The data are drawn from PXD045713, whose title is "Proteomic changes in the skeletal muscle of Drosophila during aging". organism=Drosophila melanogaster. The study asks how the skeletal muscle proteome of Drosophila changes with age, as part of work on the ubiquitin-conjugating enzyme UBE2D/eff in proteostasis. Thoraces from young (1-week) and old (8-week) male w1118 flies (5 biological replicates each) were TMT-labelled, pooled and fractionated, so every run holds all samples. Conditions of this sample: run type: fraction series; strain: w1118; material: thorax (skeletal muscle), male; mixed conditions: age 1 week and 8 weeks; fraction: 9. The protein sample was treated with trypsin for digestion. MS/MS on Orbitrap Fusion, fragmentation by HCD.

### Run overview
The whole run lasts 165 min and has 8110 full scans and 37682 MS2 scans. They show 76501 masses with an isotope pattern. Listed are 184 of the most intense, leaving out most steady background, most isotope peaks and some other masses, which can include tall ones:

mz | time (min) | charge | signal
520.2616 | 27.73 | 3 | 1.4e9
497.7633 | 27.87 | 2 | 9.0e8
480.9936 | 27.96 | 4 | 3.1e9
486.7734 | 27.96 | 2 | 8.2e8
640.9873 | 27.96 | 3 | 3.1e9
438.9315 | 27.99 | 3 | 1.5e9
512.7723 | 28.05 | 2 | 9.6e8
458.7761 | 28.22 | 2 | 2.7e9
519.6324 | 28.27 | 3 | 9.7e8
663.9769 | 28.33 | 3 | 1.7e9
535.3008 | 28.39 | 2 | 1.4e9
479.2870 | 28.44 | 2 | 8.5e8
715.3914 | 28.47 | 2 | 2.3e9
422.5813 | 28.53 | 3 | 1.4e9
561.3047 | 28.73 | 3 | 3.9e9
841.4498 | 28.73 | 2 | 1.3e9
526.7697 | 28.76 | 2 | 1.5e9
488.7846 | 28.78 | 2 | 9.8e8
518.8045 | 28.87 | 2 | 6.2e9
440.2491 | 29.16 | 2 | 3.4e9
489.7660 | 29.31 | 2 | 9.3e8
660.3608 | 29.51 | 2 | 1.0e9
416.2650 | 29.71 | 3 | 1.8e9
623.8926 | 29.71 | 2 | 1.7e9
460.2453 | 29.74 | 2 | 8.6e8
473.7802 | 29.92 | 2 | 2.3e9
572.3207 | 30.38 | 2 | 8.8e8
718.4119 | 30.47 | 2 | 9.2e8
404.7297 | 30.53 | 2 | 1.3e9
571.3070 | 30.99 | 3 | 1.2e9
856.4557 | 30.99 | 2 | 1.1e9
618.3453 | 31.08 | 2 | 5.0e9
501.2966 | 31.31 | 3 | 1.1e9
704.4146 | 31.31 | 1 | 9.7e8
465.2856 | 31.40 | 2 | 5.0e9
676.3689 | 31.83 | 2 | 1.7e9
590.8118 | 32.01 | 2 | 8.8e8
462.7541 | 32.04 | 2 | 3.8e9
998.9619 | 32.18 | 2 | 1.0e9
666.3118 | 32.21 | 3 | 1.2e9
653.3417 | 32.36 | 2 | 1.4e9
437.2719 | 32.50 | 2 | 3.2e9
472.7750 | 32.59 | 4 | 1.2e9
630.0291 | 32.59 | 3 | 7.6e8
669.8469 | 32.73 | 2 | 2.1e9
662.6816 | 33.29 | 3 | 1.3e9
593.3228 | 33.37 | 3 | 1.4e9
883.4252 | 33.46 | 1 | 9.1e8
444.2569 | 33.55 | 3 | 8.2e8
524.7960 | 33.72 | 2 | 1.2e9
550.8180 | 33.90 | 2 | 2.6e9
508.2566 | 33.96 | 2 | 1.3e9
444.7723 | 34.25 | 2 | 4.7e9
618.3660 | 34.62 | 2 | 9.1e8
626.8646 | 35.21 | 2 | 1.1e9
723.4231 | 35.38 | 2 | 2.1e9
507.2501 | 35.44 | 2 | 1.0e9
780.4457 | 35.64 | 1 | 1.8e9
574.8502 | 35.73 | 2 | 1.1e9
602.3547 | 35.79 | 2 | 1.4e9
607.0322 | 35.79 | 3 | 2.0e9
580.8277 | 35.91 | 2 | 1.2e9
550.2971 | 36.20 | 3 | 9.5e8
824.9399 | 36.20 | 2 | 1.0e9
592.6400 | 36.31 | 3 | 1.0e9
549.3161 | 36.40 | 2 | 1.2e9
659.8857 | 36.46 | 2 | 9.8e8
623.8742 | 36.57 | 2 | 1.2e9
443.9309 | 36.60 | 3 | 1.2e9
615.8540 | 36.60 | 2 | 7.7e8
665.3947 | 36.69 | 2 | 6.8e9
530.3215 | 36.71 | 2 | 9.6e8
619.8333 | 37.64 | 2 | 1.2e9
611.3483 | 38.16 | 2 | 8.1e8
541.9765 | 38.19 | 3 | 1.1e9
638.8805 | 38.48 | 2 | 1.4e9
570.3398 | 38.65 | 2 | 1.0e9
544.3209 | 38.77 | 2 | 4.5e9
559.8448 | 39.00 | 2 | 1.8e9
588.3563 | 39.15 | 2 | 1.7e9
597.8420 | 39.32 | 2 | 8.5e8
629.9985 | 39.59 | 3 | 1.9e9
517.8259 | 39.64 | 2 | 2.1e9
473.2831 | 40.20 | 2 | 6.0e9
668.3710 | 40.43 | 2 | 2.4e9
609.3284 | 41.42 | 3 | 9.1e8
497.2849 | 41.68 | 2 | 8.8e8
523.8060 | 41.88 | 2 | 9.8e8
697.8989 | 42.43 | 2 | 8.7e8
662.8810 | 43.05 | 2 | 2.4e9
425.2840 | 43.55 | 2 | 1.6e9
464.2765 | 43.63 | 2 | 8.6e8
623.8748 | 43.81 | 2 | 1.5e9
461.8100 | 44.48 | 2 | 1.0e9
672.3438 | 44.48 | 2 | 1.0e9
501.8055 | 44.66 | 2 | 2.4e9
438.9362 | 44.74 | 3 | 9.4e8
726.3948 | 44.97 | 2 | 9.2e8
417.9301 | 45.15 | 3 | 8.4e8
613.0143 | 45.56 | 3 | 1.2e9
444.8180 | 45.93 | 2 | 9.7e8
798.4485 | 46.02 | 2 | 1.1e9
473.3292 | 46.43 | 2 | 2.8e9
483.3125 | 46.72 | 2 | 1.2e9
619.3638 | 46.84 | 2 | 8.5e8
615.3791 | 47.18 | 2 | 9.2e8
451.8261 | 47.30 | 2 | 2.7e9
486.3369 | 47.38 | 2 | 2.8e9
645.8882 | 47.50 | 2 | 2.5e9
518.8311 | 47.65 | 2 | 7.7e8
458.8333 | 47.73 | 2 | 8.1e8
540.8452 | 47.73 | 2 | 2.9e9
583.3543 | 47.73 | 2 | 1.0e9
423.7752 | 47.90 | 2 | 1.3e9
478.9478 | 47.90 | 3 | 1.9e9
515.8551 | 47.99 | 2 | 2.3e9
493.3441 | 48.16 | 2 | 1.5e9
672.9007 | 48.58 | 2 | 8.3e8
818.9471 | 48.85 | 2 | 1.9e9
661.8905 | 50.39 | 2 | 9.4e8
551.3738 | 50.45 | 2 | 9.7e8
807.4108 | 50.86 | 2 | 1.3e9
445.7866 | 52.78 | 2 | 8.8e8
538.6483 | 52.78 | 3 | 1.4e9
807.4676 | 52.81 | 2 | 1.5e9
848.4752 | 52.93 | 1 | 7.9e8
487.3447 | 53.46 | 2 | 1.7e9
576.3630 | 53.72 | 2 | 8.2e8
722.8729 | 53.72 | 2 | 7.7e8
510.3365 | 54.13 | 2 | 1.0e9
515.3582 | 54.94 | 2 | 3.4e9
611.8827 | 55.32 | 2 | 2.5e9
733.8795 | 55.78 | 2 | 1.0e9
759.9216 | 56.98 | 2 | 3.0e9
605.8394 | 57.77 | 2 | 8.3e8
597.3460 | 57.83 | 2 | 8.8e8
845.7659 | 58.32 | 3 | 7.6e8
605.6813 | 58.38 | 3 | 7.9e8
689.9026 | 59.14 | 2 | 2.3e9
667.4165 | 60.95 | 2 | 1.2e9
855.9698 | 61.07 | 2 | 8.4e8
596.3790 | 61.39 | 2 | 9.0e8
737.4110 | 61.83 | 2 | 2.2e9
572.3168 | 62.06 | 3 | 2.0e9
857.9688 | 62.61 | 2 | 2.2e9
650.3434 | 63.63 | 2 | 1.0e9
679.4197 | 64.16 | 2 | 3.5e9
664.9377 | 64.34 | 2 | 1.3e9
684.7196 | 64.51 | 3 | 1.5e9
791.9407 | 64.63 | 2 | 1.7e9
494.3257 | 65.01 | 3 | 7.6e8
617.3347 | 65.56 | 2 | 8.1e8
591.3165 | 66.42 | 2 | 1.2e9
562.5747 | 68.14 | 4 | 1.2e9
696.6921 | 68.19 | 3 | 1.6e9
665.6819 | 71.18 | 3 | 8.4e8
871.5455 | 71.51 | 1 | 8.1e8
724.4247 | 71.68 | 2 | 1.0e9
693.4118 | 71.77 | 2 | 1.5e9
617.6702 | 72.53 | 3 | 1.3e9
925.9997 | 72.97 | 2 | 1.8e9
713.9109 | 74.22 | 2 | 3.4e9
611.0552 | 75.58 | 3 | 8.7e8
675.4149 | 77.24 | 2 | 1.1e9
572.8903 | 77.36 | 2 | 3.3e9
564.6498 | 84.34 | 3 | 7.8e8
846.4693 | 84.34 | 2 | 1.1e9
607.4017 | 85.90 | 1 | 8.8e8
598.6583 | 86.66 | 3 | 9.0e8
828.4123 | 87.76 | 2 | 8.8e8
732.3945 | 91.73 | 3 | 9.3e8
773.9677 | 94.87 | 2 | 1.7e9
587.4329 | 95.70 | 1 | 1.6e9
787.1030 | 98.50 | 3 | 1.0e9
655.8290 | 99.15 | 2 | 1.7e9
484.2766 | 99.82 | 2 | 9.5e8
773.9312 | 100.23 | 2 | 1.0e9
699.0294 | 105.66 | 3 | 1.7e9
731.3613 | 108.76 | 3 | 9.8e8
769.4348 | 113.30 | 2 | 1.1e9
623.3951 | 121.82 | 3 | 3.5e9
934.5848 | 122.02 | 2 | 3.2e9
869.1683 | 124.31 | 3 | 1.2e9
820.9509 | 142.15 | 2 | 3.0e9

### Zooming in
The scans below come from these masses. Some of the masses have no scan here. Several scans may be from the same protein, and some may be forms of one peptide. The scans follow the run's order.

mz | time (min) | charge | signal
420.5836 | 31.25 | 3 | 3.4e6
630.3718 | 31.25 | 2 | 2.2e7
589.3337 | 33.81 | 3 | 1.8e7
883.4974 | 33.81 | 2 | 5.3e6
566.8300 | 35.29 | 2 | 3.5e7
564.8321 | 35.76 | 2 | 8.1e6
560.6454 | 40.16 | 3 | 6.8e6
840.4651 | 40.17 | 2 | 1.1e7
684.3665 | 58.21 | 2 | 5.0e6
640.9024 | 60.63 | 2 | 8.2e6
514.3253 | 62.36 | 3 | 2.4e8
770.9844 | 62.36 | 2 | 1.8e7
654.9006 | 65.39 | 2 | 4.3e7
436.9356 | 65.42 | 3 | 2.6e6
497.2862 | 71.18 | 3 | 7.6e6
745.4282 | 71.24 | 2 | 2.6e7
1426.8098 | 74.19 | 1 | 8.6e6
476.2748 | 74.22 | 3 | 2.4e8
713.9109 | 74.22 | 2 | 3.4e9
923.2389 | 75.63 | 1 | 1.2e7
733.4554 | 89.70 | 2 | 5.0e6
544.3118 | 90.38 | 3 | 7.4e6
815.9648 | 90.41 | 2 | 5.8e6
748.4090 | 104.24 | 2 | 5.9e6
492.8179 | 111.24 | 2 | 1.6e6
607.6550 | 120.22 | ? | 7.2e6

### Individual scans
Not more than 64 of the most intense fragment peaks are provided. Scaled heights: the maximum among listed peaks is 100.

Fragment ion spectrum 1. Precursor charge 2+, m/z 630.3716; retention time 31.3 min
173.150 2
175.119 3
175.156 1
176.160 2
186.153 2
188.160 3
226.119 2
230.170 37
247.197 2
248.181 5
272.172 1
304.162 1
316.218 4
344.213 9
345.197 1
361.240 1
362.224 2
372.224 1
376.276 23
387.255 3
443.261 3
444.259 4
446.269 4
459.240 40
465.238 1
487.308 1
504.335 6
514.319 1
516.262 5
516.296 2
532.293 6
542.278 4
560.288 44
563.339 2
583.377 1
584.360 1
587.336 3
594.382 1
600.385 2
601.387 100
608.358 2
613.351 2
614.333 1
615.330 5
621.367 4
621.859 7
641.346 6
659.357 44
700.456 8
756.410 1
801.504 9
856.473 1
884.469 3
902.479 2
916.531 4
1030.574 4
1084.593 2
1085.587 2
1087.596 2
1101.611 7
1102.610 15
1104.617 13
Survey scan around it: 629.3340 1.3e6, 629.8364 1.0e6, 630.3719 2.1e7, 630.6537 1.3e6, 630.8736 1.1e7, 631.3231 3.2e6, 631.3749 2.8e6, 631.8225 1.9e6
Assigned peaks: [(226.119, "internal PQ"), (230.170, "intact tag"), (316.218, "a1"), (344.213, "b1"), (376.276, "y1"), (459.240, "b2"), (487.308, "y2-NH3"), (504.335, "y2"), (532.293, "a3"), (542.278, "b3-H2O"), (560.288, "b3"), (583.377, "y3-H2O"), (584.360, "y3-NH3"), (601.387, "y3"), (621.367, "prec-H2O++"), (621.859, "prec-NH3++"), (641.346, "b4-H2O"), (659.357, "b4"), (700.456, "y4"), (756.410, "b5"), (801.504, "y5"), (856.473, "a6"), (884.469, "b6"), (916.531, "y6")]
Best candidate: (+229.16)-NDTVPQK(+229.16)
Probability correct: 99%
From: E3 SUMO-protein ligase RanBP2 (Nup358, A0A0B4K7J2)

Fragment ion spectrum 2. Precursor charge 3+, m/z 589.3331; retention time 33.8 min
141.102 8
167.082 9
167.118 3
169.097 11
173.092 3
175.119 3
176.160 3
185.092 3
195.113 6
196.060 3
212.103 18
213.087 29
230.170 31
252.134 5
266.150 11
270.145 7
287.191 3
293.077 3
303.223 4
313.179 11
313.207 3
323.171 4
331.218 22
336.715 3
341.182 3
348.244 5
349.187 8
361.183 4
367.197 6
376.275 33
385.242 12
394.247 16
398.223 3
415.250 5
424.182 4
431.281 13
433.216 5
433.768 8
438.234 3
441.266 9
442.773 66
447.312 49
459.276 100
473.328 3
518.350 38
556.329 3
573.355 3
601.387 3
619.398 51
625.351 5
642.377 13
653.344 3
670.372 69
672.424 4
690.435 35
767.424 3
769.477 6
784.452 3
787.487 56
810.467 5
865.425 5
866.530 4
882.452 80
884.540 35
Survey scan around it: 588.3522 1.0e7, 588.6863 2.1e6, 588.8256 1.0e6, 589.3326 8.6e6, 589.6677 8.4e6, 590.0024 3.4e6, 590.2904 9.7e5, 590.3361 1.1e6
Assigned peaks: [(141.102, "internal PA-CO"), (167.118, "internal PP-CO"), (169.097, "internal PA"), (173.092, "internal AT"), (185.092, "internal PD-CO"), (195.113, "internal PP"), (212.103, "internal PN"), (213.087, "internal PD"), (230.170, "intact tag"), (252.134, "internal PAT-H2O"), (266.150, "internal PPA"), (270.145, "internal PAT"), (303.223, "a1"), (331.218, "b1"), (336.715, "y5-H2O++"), (341.182, "internal PATA"), (367.197, "internal PPAT"), (376.275, "y1"), (385.242, "y6-H2O++"), (394.247, "y6++"), (424.182, "internal PNPD"), (431.281, "a2"), (433.768, "y7-H2O++"), (438.234, "internal PPATA"), (441.266, "b2-H2O"), (442.773, "y7++"), (447.312, "y2"), (459.276, "b2"), (518.350, "y3"), (556.329, "b3"), (601.387, "y4-H2O"), (619.398, "y4"), (642.377, "a4"), (653.344, "b4-NH3"), (670.372, "b4"), (672.424, "y5-H2O"), (690.435, "y5"), (767.424, "b5"), (769.477, "y6-H2O"), (787.487, "y6"), (865.425, "b6-NH3"), (866.530, "y7-H2O"), (882.452, "b6"), (884.540, "y7")]
Best candidate: (+229.16)-TQPNPDPPATAAK(+229.16)
Probability correct: 99%
From: E3 SUMO-protein ligase RanBP2 (Nup358, A0A0B4K7J2)

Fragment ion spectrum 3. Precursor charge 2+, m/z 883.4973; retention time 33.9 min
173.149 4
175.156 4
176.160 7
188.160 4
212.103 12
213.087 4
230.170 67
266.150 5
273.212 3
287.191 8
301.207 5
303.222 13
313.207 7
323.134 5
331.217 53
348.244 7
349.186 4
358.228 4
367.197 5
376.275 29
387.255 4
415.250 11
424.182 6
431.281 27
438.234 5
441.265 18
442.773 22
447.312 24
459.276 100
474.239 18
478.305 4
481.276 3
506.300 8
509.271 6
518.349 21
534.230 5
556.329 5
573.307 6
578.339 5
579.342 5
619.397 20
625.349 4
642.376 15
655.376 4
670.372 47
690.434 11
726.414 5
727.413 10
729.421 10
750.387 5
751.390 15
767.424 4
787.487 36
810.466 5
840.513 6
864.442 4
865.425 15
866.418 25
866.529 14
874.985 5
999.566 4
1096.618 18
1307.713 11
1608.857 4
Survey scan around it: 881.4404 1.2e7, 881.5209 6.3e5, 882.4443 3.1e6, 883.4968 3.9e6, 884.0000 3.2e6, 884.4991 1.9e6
Same neutral mass as scan 2, at another charge and at about the same time. Recurring here: scan 2's b5, y1, y2, y3, y4, y5, y6 and y7++.
Assigned peaks: [(212.103, "internal PN"), (213.087, "internal PD"), (230.170, "intact tag"), (266.150, "internal PPA"), (303.222, "a1"), (331.217, "b1"), (367.197, "internal PPAT"), (376.275, "y1"), (424.182, "internal PNPD"), (431.281, "a2"), (438.234, "internal PPATA"), (441.265, "b2-H2O"), (442.773, "y7++"), (447.312, "y2"), (459.276, "b2"), (509.271, "internal PPATAA"), (518.349, "y3"), (556.329, "b3"), (619.397, "y4"), (642.376, "a4"), (670.372, "b4"), (690.434, "y5"), (767.424, "b5"), (787.487, "y6"), (864.442, "b6-H2O"), (865.425, "b6-NH3"), (866.529, "y7-H2O"), (874.985, "prec-NH3++"), (999.566, "y8"), (1096.618, "y9"), (1307.713, "y11")]
Best candidate: (+229.16)-TQPNPDPPATAAK(+229.16)
Probability correct: 99%
From: E3 SUMO-protein ligase RanBP2 (Nup358, A0A0B4K7J2)

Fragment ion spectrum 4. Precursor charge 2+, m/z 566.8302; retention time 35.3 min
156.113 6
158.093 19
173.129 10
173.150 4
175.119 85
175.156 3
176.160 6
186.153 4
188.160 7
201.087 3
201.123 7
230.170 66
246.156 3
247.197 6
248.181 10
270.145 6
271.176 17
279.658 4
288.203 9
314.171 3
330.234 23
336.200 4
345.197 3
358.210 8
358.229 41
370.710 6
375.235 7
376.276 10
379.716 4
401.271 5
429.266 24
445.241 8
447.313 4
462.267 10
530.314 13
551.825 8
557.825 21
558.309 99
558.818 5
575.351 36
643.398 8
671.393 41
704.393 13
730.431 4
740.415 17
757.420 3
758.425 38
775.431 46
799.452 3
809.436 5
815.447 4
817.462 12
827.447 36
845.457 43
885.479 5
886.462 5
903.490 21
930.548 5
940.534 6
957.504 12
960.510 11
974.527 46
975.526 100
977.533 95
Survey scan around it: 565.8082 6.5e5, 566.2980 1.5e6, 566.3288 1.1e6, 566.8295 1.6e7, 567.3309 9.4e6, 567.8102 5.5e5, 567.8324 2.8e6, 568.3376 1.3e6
Assigned peaks: [(158.093, "y1-NH3"), (173.129, "internal IS-CO"), (175.119, "y1"), (201.087, "internal AE"), (201.123, "internal IS"), (230.170, "intact tag"), (271.176, "y2-NH3"), (288.203, "y2"), (314.171, "internal AEI"), (330.234, "a1"), (358.210, "y3-NH3"), (358.229, "b1"), (375.235, "y3"), (401.271, "a2"), (429.266, "b2"), (445.241, "y4-NH3"), (462.267, "y4"), (530.314, "a3"), (557.825, "prec-H2O++"), (558.309, "b3"), (575.351, "y5"), (643.398, "a4"), (671.393, "b4"), (704.393, "y6"), (730.431, "a5"), (740.415, "b5-H2O"), (757.420, "y7-H2O"), (758.425, "b5"), (775.431, "y7"), (817.462, "a6"), (827.447, "b6-H2O"), (845.457, "b6"), (940.534, "b7-H2O")]
Best candidate: (+229.16)-QAEISSLR
Probability correct: 99%
From: Ubiquitin carboxyl-terminal hydrolase (Uch-L5, Q9XZ61)

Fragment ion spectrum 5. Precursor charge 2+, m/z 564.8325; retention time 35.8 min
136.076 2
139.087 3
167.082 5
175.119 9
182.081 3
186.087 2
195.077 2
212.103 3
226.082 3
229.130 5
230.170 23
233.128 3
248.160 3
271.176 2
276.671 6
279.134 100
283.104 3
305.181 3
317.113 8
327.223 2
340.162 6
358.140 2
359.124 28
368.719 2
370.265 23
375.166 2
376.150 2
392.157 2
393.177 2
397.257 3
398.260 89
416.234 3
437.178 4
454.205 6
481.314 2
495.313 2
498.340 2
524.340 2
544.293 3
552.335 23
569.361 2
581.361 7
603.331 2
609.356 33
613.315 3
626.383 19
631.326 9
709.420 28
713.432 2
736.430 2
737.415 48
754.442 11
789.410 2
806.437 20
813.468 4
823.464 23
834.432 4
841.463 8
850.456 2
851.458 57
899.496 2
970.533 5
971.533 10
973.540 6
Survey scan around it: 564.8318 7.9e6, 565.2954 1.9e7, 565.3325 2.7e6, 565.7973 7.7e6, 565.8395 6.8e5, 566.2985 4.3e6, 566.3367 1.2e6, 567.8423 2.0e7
Assigned peaks: [(175.119, "y1"), (230.170, "intact tag"), (271.176, "y2-NH3"), (416.234, "b2"), (481.314, "y4-NH3"), (498.340, "y4"), (544.293, "b3"), (603.331, "a4"), (613.315, "b4-H2O"), (631.326, "b4"), (713.432, "y6"), (813.468, "a6"), (841.463, "b6")]
Best candidate: (+229.16)-GEQSPLIR
Probability correct: 90%
From: ALG1, chitobiosyldiphosphodolichol beta-mannosyltransferase (Alg1, Q9VEE9)

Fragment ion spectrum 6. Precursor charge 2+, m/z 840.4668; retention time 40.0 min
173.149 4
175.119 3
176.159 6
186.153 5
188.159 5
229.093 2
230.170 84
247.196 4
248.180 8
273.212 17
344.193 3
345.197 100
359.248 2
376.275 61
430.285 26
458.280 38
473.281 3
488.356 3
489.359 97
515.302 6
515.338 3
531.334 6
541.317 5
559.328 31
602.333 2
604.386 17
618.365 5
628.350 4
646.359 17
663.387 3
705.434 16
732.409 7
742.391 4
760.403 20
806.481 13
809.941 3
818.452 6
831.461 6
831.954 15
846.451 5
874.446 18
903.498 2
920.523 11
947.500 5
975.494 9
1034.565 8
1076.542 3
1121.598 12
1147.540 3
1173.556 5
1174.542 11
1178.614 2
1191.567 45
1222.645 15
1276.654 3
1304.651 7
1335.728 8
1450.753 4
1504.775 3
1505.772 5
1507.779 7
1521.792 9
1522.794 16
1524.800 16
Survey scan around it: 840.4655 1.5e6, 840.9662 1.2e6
Assigned peaks: [(229.093, "internal NN"), (230.170, "intact tag"), (345.197, "b1"), (359.248, "y1-NH3"), (376.275, "y1"), (430.285, "a2"), (458.280, "b2"), (489.359, "y2"), (531.334, "a3"), (541.317, "b3-H2O"), (559.328, "b3"), (604.386, "y3"), (618.365, "a4"), (628.350, "b4-H2O"), (646.359, "b4"), (705.434, "y4"), (732.409, "a5"), (742.391, "b5-H2O"), (760.403, "b5"), (806.481, "y5"), (831.461, "prec-H2O++"), (831.954, "prec-NH3++"), (846.451, "a6"), (874.446, "b6"), (903.498, "y6-NH3"), (920.523, "y6"), (947.500, "a7"), (975.494, "b7"), (1034.565, "y7"), (1076.542, "b8"), (1121.598, "y8"), (1173.556, "b9-H2O"), (1174.542, "b9-NH3"), (1191.567, "b9"), (1222.645, "y9"), (1276.654, "a10"), (1304.651, "b10"), (1335.728, "y10")]
Best candidate: (+229.16)-DITSNNTTDLK(+229.16)
Probability correct: 99%
From: E3 SUMO-protein ligase RanBP2 (Nup358, A0A0B4K7J2)

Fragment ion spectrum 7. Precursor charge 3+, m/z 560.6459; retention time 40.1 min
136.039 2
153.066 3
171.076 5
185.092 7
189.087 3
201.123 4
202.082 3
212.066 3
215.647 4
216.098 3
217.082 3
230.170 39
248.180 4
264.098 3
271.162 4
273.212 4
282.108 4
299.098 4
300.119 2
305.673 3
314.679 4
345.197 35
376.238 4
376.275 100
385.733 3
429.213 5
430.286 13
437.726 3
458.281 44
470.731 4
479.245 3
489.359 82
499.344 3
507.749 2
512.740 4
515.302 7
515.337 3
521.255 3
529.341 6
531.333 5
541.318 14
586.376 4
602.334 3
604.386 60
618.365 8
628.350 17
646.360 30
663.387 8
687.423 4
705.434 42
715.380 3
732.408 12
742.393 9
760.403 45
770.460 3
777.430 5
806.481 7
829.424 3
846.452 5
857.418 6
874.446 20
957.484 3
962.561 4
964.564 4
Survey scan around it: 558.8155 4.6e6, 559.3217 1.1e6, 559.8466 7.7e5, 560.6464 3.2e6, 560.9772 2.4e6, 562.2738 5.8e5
Same neutral mass as scan 6, at another charge and at about the same time. Shared peaks include scan 6's b4, b5, b6, y1, y2, y3, y4 and y5.
Assigned peaks: [(171.076, "internal TS-H2O"), (189.087, "internal TS"), (202.082, "internal SN"), (216.098, "internal NT"), (217.082, "internal TD"), (230.170, "intact tag"), (345.197, "b1"), (376.275, "y1"), (430.286, "a2"), (458.281, "b2"), (489.359, "y2"), (531.333, "a3"), (541.318, "b3-H2O"), (586.376, "y3-H2O"), (604.386, "y3"), (618.365, "a4"), (628.350, "b4-H2O"), (646.360, "b4"), (687.423, "y4-H2O"), (705.434, "y4"), (732.408, "a5"), (742.393, "b5-H2O"), (760.403, "b5"), (806.481, "y5"), (846.452, "a6"), (857.418, "b6-NH3"), (874.446, "b6"), (957.484, "b7-H2O")]
Best candidate: (+229.16)-DITSNNTTDLK(+229.16)
Probability correct: 99%
From: E3 SUMO-protein ligase RanBP2 (Nup358, A0A0B4K7J2)

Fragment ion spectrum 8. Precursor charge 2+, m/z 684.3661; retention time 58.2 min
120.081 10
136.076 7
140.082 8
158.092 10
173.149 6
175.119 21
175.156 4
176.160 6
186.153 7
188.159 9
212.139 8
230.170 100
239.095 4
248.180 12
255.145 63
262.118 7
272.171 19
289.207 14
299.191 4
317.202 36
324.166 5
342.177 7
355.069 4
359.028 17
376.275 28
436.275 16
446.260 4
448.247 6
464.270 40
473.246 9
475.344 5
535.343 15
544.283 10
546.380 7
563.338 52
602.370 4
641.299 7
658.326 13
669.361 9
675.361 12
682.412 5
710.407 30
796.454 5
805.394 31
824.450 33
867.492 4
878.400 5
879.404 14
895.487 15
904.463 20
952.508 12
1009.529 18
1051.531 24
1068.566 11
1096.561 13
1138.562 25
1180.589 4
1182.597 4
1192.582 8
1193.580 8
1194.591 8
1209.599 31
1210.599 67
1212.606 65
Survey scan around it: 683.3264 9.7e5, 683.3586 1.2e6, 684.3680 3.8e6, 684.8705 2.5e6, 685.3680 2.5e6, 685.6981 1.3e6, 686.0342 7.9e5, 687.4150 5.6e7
Assigned peaks: [(120.081, "Imm-F"), (158.092, "y1-NH3"), (175.119, "y1"), (230.170, "intact tag"), (255.145, "y2-NH3"), (262.118, "internal FN"), (272.171, "y2"), (289.207, "a1"), (317.202, "b1"), (342.177, "y3-NH3"), (436.275, "a2"), (446.260, "b2-H2O"), (464.270, "b2"), (473.246, "y5"), (535.343, "a3"), (544.283, "y6"), (563.338, "b3"), (641.299, "y7-NH3"), (658.326, "y7"), (675.361, "prec-H2O++"), (682.412, "a4"), (710.407, "b4"), (796.454, "a5"), (805.394, "y8"), (824.450, "b5"), (867.492, "a6"), (895.487, "b6"), (904.463, "y9"), (952.508, "b7"), (1009.529, "b8"), (1051.531, "y10"), (1068.566, "a9"), (1096.561, "b9")]
Best candidate: (+229.16)-SFVFNAGGSPR
Probability correct: 99%
From: Host cell factor (Hcf, Q9V4C8)

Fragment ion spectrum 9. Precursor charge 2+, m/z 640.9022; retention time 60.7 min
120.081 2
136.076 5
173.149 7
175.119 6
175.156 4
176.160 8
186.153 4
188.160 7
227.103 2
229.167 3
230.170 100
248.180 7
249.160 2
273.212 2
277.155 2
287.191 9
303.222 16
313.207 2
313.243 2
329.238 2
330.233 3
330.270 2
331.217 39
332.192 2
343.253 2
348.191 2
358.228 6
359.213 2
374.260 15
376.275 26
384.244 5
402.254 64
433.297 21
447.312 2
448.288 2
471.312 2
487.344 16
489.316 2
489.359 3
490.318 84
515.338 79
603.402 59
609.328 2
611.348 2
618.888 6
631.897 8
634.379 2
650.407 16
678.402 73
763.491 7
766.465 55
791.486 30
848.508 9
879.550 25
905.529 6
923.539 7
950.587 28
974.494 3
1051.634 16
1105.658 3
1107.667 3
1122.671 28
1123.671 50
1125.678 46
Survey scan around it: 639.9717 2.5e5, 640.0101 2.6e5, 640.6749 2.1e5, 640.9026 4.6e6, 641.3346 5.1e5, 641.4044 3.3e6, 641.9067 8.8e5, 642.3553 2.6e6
Assigned peaks: [(136.076, "Imm-Y"), (230.170, "intact tag"), (249.160, "internal LY-CO"), (277.155, "internal LY"), (303.222, "a1"), (331.217, "b1"), (348.191, "internal ALY"), (374.260, "a2"), (376.275, "y1"), (384.244, "b2-H2O"), (402.254, "b2"), (433.297, "y2"), (487.344, "a3"), (490.318, "y3"), (515.338, "b3"), (603.402, "y4"), (631.897, "prec-H2O++"), (650.407, "a4"), (678.402, "b4"), (763.491, "a5"), (766.465, "y5"), (791.486, "b5"), (848.508, "b6"), (879.550, "y6"), (905.529, "b7"), (950.587, "y7")]
Best candidate: (+229.16)-TALYIGGK(+229.16)
Probability correct: 99%
From: Host cell factor (Hcf, Q9V4C8)

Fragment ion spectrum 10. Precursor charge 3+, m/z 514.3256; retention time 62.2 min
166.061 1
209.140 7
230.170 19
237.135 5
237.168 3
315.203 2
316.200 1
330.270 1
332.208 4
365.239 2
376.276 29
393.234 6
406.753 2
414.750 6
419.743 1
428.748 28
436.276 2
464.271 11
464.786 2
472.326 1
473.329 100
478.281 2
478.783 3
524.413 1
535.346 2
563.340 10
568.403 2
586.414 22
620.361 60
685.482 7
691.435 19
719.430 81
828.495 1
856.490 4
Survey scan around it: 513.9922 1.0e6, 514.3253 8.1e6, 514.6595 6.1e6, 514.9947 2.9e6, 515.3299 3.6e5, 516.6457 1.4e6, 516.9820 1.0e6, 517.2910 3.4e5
Assigned peaks: [(209.140, "internal VH-CO"), (230.170, "intact tag"), (237.135, "internal VH"), (237.168, "y2++"), (365.239, "a1"), (376.276, "y1"), (393.234, "b1"), (419.743, "b6-H2O++"), (428.748, "b6++"), (436.276, "a2"), (464.271, "b2"), (473.329, "y2"), (478.281, "b7++"), (535.346, "a3"), (563.340, "b3"), (568.403, "y3-H2O"), (586.414, "y3"), (620.361, "b4"), (685.482, "y4"), (691.435, "a5"), (719.430, "b5"), (828.495, "a6"), (856.490, "b6")]
Best candidate: (+229.16)-YAVGVHVLPK(+229.16)
Probability correct: 99%
From: Adenosylhomocysteinase (Ahcy, Q27580)

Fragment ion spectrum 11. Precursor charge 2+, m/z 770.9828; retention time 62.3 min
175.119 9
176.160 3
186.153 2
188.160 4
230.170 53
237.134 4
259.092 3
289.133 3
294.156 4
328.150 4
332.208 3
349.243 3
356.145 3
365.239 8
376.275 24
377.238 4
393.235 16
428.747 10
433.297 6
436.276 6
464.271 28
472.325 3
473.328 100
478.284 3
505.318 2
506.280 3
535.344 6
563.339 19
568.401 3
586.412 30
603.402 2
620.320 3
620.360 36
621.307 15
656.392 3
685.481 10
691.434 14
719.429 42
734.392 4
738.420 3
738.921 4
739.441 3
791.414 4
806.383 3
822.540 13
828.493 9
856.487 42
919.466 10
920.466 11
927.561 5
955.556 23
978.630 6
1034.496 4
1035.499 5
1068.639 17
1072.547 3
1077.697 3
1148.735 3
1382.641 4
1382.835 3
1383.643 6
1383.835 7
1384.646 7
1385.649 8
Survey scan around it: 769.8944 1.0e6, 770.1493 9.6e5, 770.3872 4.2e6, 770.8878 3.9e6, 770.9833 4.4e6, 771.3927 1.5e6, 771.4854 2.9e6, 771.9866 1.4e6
The same neutral mass as scan 10, in a different charge state and at about the same time. Recurring here: scan 10's b5, b6, b6++, b7++, y1, y2, y3 and y4.
Assigned peaks: [(230.170, "intact tag"), (237.134, "internal VH"), (294.156, "internal GVH"), (365.239, "a1"), (376.275, "y1"), (393.235, "b1"), (428.747, "b6++"), (436.276, "a2"), (464.271, "b2"), (473.328, "y2"), (478.284, "b7++"), (535.344, "a3"), (563.339, "b3"), (568.401, "y3-H2O"), (586.412, "y3"), (620.360, "b4"), (685.481, "y4"), (691.434, "a5"), (719.429, "b5"), (822.540, "y5"), (828.493, "a6"), (856.487, "b6"), (927.561, "a7"), (955.556, "b7"), (978.630, "y7"), (1068.639, "b8"), (1077.697, "y8"), (1148.735, "y9")]
Best candidate: (+229.16)-YAVGVHVLPK(+229.16)
Probability correct: 99%
From: Adenosylhomocysteinase (Ahcy, Q27580)

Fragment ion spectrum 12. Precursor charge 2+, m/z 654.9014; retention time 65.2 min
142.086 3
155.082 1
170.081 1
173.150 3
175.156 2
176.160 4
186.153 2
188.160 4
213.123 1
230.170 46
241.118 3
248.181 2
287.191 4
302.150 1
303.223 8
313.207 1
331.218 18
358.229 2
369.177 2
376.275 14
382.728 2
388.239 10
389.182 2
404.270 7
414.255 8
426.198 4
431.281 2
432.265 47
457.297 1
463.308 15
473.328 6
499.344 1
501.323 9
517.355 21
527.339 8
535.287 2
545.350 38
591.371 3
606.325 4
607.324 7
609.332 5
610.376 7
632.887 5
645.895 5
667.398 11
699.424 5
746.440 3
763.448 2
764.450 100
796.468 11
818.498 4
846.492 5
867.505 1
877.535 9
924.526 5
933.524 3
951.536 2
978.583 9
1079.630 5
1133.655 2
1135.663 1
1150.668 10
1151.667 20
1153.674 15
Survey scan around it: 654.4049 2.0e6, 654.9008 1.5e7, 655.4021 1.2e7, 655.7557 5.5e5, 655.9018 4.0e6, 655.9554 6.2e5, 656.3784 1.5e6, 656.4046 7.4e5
Assigned peaks: [(155.082, "internal PG"), (230.170, "intact tag"), (302.150, "internal PGF"), (303.223, "a1"), (331.218, "b1"), (376.275, "y1"), (382.728, "y5++"), (389.182, "internal PGFS"), (404.270, "a2"), (414.255, "b2-H2O"), (432.265, "b2"), (463.308, "y2"), (517.355, "a3"), (527.339, "b3-H2O"), (545.350, "b3"), (610.376, "y3"), (645.895, "prec-H2O++"), (667.398, "y4"), (699.424, "b5"), (746.440, "y5-H2O"), (764.450, "y5"), (818.498, "a6"), (846.492, "b6"), (877.535, "y6"), (933.524, "b7"), (978.583, "y7")]
Best candidate: (+229.16)-TTLPGFSK(+229.16)
Probability correct: 99%
From: Sorting nexin 6, isoform B (Snx6, M9NDI3)

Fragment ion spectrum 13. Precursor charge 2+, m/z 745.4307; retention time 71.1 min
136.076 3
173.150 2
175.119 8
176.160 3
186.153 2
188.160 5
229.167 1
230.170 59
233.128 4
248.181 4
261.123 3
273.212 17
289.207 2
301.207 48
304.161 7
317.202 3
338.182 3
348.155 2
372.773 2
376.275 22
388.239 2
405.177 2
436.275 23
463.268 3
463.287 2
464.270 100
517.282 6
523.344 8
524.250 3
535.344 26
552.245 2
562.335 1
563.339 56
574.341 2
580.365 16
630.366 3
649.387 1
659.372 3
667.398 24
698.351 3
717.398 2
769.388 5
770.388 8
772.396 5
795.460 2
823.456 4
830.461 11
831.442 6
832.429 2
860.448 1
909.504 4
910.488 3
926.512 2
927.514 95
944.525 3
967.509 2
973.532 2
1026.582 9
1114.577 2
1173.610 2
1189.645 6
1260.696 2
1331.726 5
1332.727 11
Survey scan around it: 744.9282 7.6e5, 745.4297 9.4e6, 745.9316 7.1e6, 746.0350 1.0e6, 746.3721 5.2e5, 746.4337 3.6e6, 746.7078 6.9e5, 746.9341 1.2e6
Assigned peaks: [(136.076, "Imm-Y"), (230.170, "intact tag"), (233.128, "internal PY-CO"), (261.123, "internal PY"), (273.212, "a1"), (301.207, "b1"), (348.155, "internal PYS"), (376.275, "y1"), (405.177, "internal PYSG"), (436.275, "a2"), (464.270, "b2"), (523.344, "y2"), (535.344, "a3"), (552.245, "internal PYSGF"), (563.339, "b3"), (580.365, "y3"), (649.387, "y4-H2O"), (667.398, "y4"), (795.460, "a5"), (823.456, "b5"), (830.461, "y5"), (909.504, "y6-H2O"), (910.488, "b6"), (927.514, "y6"), (967.509, "b7"), (1026.582, "y7"), (1114.577, "b8"), (1189.645, "y8")]
Best candidate: (+229.16)-AYVPYSGFK(+229.16)
Probability correct: 90%
From: Cytidine deaminase (Dmel\CG8353, Q9VLR2)

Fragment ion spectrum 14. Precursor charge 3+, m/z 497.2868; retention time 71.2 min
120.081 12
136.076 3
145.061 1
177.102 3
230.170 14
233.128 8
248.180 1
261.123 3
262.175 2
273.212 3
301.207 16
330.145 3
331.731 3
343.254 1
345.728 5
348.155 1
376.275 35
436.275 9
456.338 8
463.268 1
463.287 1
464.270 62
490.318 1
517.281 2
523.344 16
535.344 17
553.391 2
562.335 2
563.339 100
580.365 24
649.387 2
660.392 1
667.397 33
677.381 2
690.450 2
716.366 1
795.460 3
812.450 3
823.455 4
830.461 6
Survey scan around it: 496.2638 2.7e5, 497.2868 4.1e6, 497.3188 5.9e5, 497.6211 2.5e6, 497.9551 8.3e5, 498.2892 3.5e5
The same neutral mass as scan 13, at another charge and at about the same time. The peaks in common include that scan's b2, b3, b5, y1, y2, y3, y4 and y5.
Assigned peaks: [(120.081, "Imm-F"), (136.076, "Imm-Y"), (145.061, "internal SG"), (230.170, "intact tag"), (233.128, "internal PY-CO"), (261.123, "internal PY"), (262.175, "y2++"), (273.212, "a1"), (301.207, "b1"), (330.145, "internal PYS-H2O"), (348.155, "internal PYS"), (376.275, "y1"), (436.275, "a2"), (464.270, "b2"), (523.344, "y2"), (535.344, "a3"), (563.339, "b3"), (580.365, "y3"), (649.387, "y4-H2O"), (660.392, "b4"), (667.397, "y4"), (795.460, "a5"), (812.450, "y5-H2O"), (823.455, "b5"), (830.461, "y5")]
Best candidate: (+229.16)-AYVPYSGFK(+229.16)
Probability correct: 99%
From: Cytidine deaminase (Dmel\CG8353, Q9VLR2)

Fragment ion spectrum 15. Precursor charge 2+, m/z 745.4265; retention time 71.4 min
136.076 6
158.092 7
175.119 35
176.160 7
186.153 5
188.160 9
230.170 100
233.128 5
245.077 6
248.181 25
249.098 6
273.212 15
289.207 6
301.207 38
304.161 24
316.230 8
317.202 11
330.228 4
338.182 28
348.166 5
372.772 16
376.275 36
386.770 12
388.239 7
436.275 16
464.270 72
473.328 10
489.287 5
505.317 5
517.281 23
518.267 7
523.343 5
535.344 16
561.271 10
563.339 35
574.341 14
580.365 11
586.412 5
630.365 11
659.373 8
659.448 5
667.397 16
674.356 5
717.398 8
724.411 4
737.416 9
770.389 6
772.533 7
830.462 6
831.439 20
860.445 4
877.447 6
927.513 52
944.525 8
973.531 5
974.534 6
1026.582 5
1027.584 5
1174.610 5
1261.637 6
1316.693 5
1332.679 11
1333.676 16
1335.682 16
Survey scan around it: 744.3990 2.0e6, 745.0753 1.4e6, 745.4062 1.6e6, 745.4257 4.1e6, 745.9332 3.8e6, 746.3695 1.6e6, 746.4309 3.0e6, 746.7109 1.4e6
The same neutral mass as scan 14, in a different charge state and at about the same time. The peaks in common include scan 14's b1, b2, b3, y1, y2, y3, y4 and y5.
Assigned peaks: [(136.076, "Imm-Y"), (230.170, "intact tag"), (273.212, "a1"), (301.207, "b1"), (376.275, "y1"), (436.275, "a2"), (464.270, "b2"), (523.343, "y2"), (535.344, "a3"), (563.339, "b3"), (580.365, "y3"), (667.397, "y4"), (830.462, "y5"), (927.513, "y6"), (1026.582, "y7"), (1027.584, "y7 13C")]
Best candidate: (+229.16)-AYVPYSGFK(+229.16)
Probability correct: 99%
From: Cytidine deaminase (Dmel\CG8353, Q9VLR2)

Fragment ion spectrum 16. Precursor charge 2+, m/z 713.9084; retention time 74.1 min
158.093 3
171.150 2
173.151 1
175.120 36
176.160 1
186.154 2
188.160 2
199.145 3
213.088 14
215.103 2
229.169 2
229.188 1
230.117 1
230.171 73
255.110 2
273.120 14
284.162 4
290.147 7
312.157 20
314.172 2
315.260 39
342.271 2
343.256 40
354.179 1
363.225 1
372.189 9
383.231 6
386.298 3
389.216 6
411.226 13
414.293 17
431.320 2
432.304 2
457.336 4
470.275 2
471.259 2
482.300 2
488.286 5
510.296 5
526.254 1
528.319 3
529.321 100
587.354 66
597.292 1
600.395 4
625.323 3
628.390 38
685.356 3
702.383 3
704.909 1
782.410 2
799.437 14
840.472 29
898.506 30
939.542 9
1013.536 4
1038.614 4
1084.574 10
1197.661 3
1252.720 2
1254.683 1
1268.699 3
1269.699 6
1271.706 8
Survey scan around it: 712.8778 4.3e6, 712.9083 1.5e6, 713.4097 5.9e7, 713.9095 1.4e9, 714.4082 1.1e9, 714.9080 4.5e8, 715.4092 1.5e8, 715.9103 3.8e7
Assigned peaks: [(158.093, "y1-NH3"), (171.150, "internal VV-CO"), (175.120, "y1"), (199.145, "internal VV"), (213.088, "internal PD"), (215.103, "internal DV"), (230.171, "intact tag"), (273.120, "y2-NH3"), (290.147, "y2"), (312.157, "internal DVP"), (314.172, "internal DVV"), (315.260, "a1"), (343.256, "b1"), (372.189, "y3-NH3"), (386.298, "a2"), (389.216, "y3"), (411.226, "internal VPDV"), (414.293, "b2"), (470.275, "y4-H2O"), (471.259, "y4-NH3"), (488.286, "y4"), (510.296, "internal PDVVV"), (529.321, "b3"), (587.354, "y5"), (600.395, "a4"), (625.323, "internal PDVVVD"), (628.390, "b4"), (685.356, "y6-NH3"), (702.383, "y6"), (704.909, "prec-H2O++"), (782.410, "y7-NH3"), (799.437, "y7"), (840.472, "b6"), (898.506, "y8"), (939.542, "b7"), (1013.536, "y9"), (1038.614, "b8"), (1084.574, "y10"), (1252.720, "b10")]
Best candidate: (+229.16)-IADVPDVVVDR
Probability correct: 99%
From: Isoform A of Calcium-transporting ATPase sarcoplasmic/endoplasmic reticulum type (SERCA, P22700-2)

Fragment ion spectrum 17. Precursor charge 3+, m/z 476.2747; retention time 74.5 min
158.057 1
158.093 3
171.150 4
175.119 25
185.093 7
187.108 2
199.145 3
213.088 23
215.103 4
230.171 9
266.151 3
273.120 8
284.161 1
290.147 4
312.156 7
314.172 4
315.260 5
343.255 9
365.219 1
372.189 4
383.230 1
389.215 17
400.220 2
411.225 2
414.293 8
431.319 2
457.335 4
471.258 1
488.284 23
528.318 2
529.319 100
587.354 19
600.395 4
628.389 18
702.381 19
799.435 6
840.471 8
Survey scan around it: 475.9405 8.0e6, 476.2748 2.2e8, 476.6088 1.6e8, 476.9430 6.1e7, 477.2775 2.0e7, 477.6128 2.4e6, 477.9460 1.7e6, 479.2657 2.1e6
Same neutral mass as scan 16, at another charge and at about the same time. Shared peaks include that scan's b6, y1, y2, y3, y4, y5, y6 and y7.
Assigned peaks: [(158.093, "y1-NH3"), (171.150, "internal VV-CO"), (175.119, "y1"), (185.093, "internal PD-CO"), (187.108, "internal DV-CO"), (199.145, "internal VV"), (213.088, "internal PD"), (215.103, "internal DV"), (230.171, "intact tag"), (273.120, "y2-NH3"), (290.147, "y2"), (312.156, "internal DVP"), (314.172, "internal DVV"), (315.260, "a1"), (343.255, "b1"), (372.189, "y3-NH3"), (389.215, "y3"), (400.220, "y7++"), (411.225, "internal VPDV"), (414.293, "b2"), (471.258, "y4-NH3"), (488.284, "y4"), (529.319, "b3"), (587.354, "y5"), (600.395, "a4"), (628.389, "b4"), (702.381, "y6"), (799.435, "y7"), (840.471, "b6")]
Best candidate: (+229.16)-IADVPDVVVDR
Probability correct: 99%
From: Isoform A of Calcium-transporting ATPase sarcoplasmic/endoplasmic reticulum type (SERCA, P22700-2)

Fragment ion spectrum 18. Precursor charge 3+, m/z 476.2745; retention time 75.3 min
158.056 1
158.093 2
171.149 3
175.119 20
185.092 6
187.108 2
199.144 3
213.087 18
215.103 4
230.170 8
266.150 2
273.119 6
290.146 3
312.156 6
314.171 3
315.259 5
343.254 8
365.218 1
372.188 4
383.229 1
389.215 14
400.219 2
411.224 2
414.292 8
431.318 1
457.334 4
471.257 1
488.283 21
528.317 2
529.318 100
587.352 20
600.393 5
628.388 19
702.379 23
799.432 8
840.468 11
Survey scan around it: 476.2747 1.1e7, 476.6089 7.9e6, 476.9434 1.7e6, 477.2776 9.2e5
The same neutral mass as scan 16, at another charge. Recurring here: scan 16's b6, y1, y2, y3, y4, y5, y6 and y7.
Assigned peaks: [(158.093, "y1-NH3"), (171.149, "internal VV-CO"), (175.119, "y1"), (185.092, "internal PD-CO"), (187.108, "internal DV-CO"), (199.144, "internal VV"), (213.087, "internal PD"), (215.103, "internal DV"), (230.170, "intact tag"), (273.119, "y2-NH3"), (290.146, "y2"), (312.156, "internal DVP"), (314.171, "internal DVV"), (315.259, "a1"), (343.254, "b1"), (372.188, "y3-NH3"), (389.215, "y3"), (400.219, "y7++"), (411.224, "internal VPDV"), (414.292, "b2"), (471.257, "y4-NH3"), (488.283, "y4"), (529.318, "b3"), (587.352, "y5"), (600.393, "a4"), (628.388, "b4"), (702.379, "y6"), (799.432, "y7"), (840.468, "b6")]
Best candidate: (+229.16)-IADVPDVVVDR
Probability correct: 99%
From: Isoform A of Calcium-transporting ATPase sarcoplasmic/endoplasmic reticulum type (SERCA, P22700-2)

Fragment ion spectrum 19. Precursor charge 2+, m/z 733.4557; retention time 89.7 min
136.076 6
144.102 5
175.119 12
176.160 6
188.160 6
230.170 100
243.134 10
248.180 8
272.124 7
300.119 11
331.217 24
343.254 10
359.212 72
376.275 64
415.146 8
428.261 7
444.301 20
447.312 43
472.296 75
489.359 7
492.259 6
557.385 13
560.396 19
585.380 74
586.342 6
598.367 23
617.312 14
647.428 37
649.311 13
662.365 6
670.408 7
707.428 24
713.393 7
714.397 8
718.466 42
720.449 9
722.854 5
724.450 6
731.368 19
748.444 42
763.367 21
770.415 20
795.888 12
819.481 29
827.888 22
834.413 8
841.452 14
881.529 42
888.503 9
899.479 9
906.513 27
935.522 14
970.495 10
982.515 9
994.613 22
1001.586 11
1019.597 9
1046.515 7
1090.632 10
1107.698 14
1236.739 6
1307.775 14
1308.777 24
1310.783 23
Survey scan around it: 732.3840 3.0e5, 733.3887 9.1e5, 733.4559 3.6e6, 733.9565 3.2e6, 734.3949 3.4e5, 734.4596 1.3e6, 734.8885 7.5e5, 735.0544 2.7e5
Assigned peaks: [(136.076, "Imm-Y"), (230.170, "intact tag"), (331.217, "a1"), (359.212, "b1"), (376.275, "y1"), (444.301, "a2"), (447.312, "y2"), (472.296, "b2"), (557.385, "a3"), (560.396, "y3"), (585.380, "b3"), (647.428, "y4"), (718.466, "y5"), (720.449, "a4"), (724.450, "prec-H2O++"), (748.444, "b4"), (819.481, "b5"), (881.529, "y6"), (888.503, "b6-H2O"), (906.513, "b6"), (994.613, "y7"), (1001.586, "b7-H2O"), (1019.597, "b7"), (1090.632, "b8"), (1107.698, "y8")]
Best candidate: (+229.16)-ELLYASLAK(+229.16)
Probability correct: 99%
From: Nucleoporin Ndc1 (Ndc1, Q9VCG4)

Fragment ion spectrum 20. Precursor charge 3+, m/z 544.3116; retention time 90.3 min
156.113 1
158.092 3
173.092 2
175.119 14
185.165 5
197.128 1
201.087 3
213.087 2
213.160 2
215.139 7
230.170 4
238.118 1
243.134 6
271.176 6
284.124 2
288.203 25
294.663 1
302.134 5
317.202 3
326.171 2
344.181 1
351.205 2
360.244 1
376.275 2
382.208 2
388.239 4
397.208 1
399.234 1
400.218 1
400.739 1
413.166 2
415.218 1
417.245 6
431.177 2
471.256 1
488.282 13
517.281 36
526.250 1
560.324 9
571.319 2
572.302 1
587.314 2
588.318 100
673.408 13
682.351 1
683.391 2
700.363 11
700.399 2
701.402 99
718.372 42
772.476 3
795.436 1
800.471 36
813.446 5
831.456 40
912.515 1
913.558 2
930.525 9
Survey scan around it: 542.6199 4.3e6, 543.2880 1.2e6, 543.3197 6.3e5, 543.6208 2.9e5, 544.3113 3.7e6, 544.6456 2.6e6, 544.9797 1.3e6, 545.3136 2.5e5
Assigned peaks: [(158.092, "y1-NH3"), (173.092, "internal TA"), (175.119, "y1"), (185.165, "internal LV-CO"), (201.087, "internal AE"), (213.160, "internal LV"), (215.139, "internal LE-CO"), (230.170, "intact tag"), (243.134, "internal LE"), (271.176, "y2-NH3"), (284.124, "internal ETA-H2O"), (288.203, "y2"), (302.134, "internal ETA"), (317.202, "b1"), (326.171, "internal LET-H2O"), (344.181, "internal LET"), (360.244, "a2"), (388.239, "b2"), (399.234, "y3-H2O"), (400.218, "y3-NH3"), (415.218, "internal LETA"), (417.245, "y3"), (431.177, "internal ETAE"), (471.256, "y4-NH3"), (488.282, "y4"), (517.281, "b3"), (560.324, "a4"), (571.319, "y5-H2O"), (572.302, "y5-NH3"), (588.318, "b4"), (673.408, "a5"), (683.391, "b5-H2O"), (700.363, "y6-H2O"), (701.402, "b5"), (718.372, "y6"), (772.476, "a6"), (800.471, "b6"), (813.446, "y7-H2O"), (831.456, "y7"), (912.515, "y8-H2O"), (913.558, "b7"), (930.525, "y8")]
Best candidate: (+229.16)-SAEALVLETAEIR
Probability correct: 99%
From: Host cell factor (Hcf, Q9V4C8)

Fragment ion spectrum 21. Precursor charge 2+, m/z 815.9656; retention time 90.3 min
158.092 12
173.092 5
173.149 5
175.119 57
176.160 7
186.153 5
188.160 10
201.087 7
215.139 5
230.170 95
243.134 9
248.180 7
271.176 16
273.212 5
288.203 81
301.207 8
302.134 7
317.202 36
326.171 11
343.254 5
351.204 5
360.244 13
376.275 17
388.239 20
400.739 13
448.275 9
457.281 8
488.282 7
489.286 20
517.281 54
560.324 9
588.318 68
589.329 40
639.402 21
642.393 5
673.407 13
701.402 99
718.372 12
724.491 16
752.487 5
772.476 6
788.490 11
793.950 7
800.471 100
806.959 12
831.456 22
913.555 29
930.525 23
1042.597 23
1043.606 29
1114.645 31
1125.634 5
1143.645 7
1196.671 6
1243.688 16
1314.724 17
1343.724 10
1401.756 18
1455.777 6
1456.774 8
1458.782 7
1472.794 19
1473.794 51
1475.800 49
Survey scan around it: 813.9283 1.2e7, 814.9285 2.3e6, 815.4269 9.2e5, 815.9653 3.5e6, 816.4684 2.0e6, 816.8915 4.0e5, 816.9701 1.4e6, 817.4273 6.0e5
Same neutral mass as scan 20, in a different charge state and at about the same time. Shared peaks include that scan's b6, b7, y1, y2, y4, y6, y7 and y8.
Assigned peaks: [(158.092, "y1-NH3"), (173.092, "internal TA"), (175.119, "y1"), (201.087, "internal AE"), (215.139, "internal LE-CO"), (230.170, "intact tag"), (243.134, "internal LE"), (271.176, "y2-NH3"), (288.203, "y2"), (302.134, "internal ETA"), (317.202, "b1"), (360.244, "a2"), (388.239, "b2"), (488.282, "y4"), (489.286, "a3"), (517.281, "b3"), (560.324, "a4"), (588.318, "b4"), (589.329, "y5"), (673.407, "a5"), (701.402, "b5"), (718.372, "y6"), (772.476, "a6"), (800.471, "b6"), (806.959, "prec-H2O++"), (831.456, "y7"), (913.555, "b7"), (930.525, "y8"), (1042.597, "b8"), (1043.606, "y9"), (1114.645, "y10"), (1125.634, "b9-H2O"), (1143.645, "b9"), (1196.671, "b10-H2O"), (1243.688, "y11"), (1314.724, "y12"), (1343.724, "b11")]
Best candidate: (+229.16)-SAEALVLETAEIR
Probability correct: 99%
From: Host cell factor (Hcf, Q9V4C8)

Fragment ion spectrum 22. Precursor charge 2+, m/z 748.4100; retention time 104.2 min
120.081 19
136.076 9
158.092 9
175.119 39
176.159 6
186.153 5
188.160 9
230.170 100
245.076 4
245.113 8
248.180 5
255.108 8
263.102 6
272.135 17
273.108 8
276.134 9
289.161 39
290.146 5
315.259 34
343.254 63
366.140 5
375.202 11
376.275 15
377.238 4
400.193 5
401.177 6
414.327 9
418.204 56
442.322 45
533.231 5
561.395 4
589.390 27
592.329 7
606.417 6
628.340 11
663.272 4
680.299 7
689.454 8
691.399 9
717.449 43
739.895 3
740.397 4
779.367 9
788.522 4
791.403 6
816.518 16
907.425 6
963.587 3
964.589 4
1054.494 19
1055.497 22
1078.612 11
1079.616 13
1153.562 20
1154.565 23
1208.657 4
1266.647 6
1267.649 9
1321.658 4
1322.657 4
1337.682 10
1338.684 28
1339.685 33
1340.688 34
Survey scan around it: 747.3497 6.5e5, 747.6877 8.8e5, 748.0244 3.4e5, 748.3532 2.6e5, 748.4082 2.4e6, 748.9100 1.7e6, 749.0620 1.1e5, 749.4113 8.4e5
Assigned peaks: [(120.081, "Imm-F"), (158.092, "y1-NH3"), (175.119, "y1"), (230.170, "intact tag"), (245.076, "internal DE"), (263.102, "internal FD"), (272.135, "y2-NH3"), (276.134, "internal FQ"), (289.161, "y2"), (315.259, "a1"), (343.254, "b1"), (375.202, "internal VFQ"), (400.193, "y3-H2O"), (401.177, "y3-NH3"), (414.327, "a2"), (418.204, "y3"), (442.322, "b2"), (533.231, "y4"), (561.395, "a3"), (589.390, "b3"), (663.272, "y5-NH3"), (680.299, "y5"), (689.454, "a4"), (717.449, "b4"), (739.895, "prec-NH3++"), (740.397, "prec-NH3++ 13C"), (779.367, "y6"), (788.522, "a5"), (816.518, "b5"), (907.425, "y7"), (963.587, "b6"), (964.589, "b6 13C"), (1054.494, "y8"), (1055.497, "y8 13C"), (1078.612, "b7"), (1079.616, "b7 13C"), (1153.562, "y9"), (1154.565, "y9 13C")]
Best candidate: (+229.16)-LVFQVFDENR
Probability correct: 99%
From: E3 ubiquitin-protein ligase Nedd-4 (Nedd4, Q9VVI3)

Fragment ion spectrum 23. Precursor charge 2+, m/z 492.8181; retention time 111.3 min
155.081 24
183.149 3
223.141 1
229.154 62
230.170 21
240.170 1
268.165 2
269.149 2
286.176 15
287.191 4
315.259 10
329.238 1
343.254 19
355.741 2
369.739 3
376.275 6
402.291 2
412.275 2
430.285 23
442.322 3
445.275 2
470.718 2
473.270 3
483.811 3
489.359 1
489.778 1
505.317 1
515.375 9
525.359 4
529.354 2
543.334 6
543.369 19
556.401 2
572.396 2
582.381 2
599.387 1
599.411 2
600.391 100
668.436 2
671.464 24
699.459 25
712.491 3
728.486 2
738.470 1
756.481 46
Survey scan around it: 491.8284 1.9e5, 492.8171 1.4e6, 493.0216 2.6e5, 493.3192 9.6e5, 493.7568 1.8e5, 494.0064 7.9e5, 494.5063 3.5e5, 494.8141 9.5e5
Assigned peaks: none made
Best candidate: no confident match

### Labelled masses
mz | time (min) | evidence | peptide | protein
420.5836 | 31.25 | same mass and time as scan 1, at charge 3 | (+229.16)-NDTVPQK(+229.16) | Nup358
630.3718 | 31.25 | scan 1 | (+229.16)-NDTVPQK(+229.16) | Nup358
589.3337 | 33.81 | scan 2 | (+229.16)-TQPNPDPPATAAK(+229.16) | Nup358
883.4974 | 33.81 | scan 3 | (+229.16)-TQPNPDPPATAAK(+229.16) | Nup358
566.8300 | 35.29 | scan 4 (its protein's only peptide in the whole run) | (+229.16)-QAEISSLR | Uch-L5 (rests on one peptide)
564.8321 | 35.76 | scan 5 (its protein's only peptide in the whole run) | (+229.16)-GEQSPLIR | Alg1 (rests on one peptide)
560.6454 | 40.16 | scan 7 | (+229.16)-DITSNNTTDLK(+229.16) | Nup358
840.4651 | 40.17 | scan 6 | (+229.16)-DITSNNTTDLK(+229.16) | Nup358
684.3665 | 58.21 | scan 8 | (+229.16)-SFVFNAGGSPR | Hcf
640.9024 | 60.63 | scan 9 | (+229.16)-TALYIGGK(+229.16) | Hcf
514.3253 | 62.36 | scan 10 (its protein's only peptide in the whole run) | (+229.16)-YAVGVHVLPK(+229.16) | Ahcy (rests on one peptide)
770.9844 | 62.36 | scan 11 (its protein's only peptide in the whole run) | (+229.16)-YAVGVHVLPK(+229.16) | Ahcy (rests on one peptide)
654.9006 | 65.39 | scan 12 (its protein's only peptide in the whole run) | (+229.16)-TTLPGFSK(+229.16) | Snx6 (rests on one peptide)
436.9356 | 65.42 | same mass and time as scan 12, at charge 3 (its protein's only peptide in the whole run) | (+229.16)-TTLPGFSK(+229.16) | Snx6 (rests on one peptide)
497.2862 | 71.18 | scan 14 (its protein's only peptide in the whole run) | (+229.16)-AYVPYSGFK(+229.16) | Cytidine deaminase (Q9VLR2) (rests on one peptide)
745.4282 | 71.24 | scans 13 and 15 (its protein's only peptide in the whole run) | (+229.16)-AYVPYSGFK(+229.16) | Cytidine deaminase (Q9VLR2) (rests on one peptide)
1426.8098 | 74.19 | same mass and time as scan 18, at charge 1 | (+229.16)-IADVPDVVVDR | SERCA
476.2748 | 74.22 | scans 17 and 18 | (+229.16)-IADVPDVVVDR | SERCA
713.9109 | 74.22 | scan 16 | (+229.16)-IADVPDVVVDR | SERCA
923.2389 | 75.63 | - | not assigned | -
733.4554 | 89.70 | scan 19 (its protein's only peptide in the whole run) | (+229.16)-ELLYASLAK(+229.16) | Ndc1 (rests on one peptide)
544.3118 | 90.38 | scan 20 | (+229.16)-SAEALVLETAEIR | Hcf
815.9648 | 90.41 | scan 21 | (+229.16)-SAEALVLETAEIR | Hcf
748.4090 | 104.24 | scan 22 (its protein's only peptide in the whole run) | (+229.16)-LVFQVFDENR | Nedd4 (rests on one peptide)
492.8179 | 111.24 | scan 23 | not assigned | -
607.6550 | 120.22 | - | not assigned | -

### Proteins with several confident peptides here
- Scans 1, 2, 3, 6 and 7: 3 peptides of E3 SUMO-protein ligase RanBP2 (Nup358, A0A0B4K7J2). These scans cover residues 1491-1503, 1918-1924 and 2439-2449 of its 2718 residues.
- Scans 8, 9, 20 and 21: 3 peptides of Host cell factor (Hcf, Q9V4C8). These scans cover residues 910-917, 958-968 and 1141-1153 of its 1500 residues.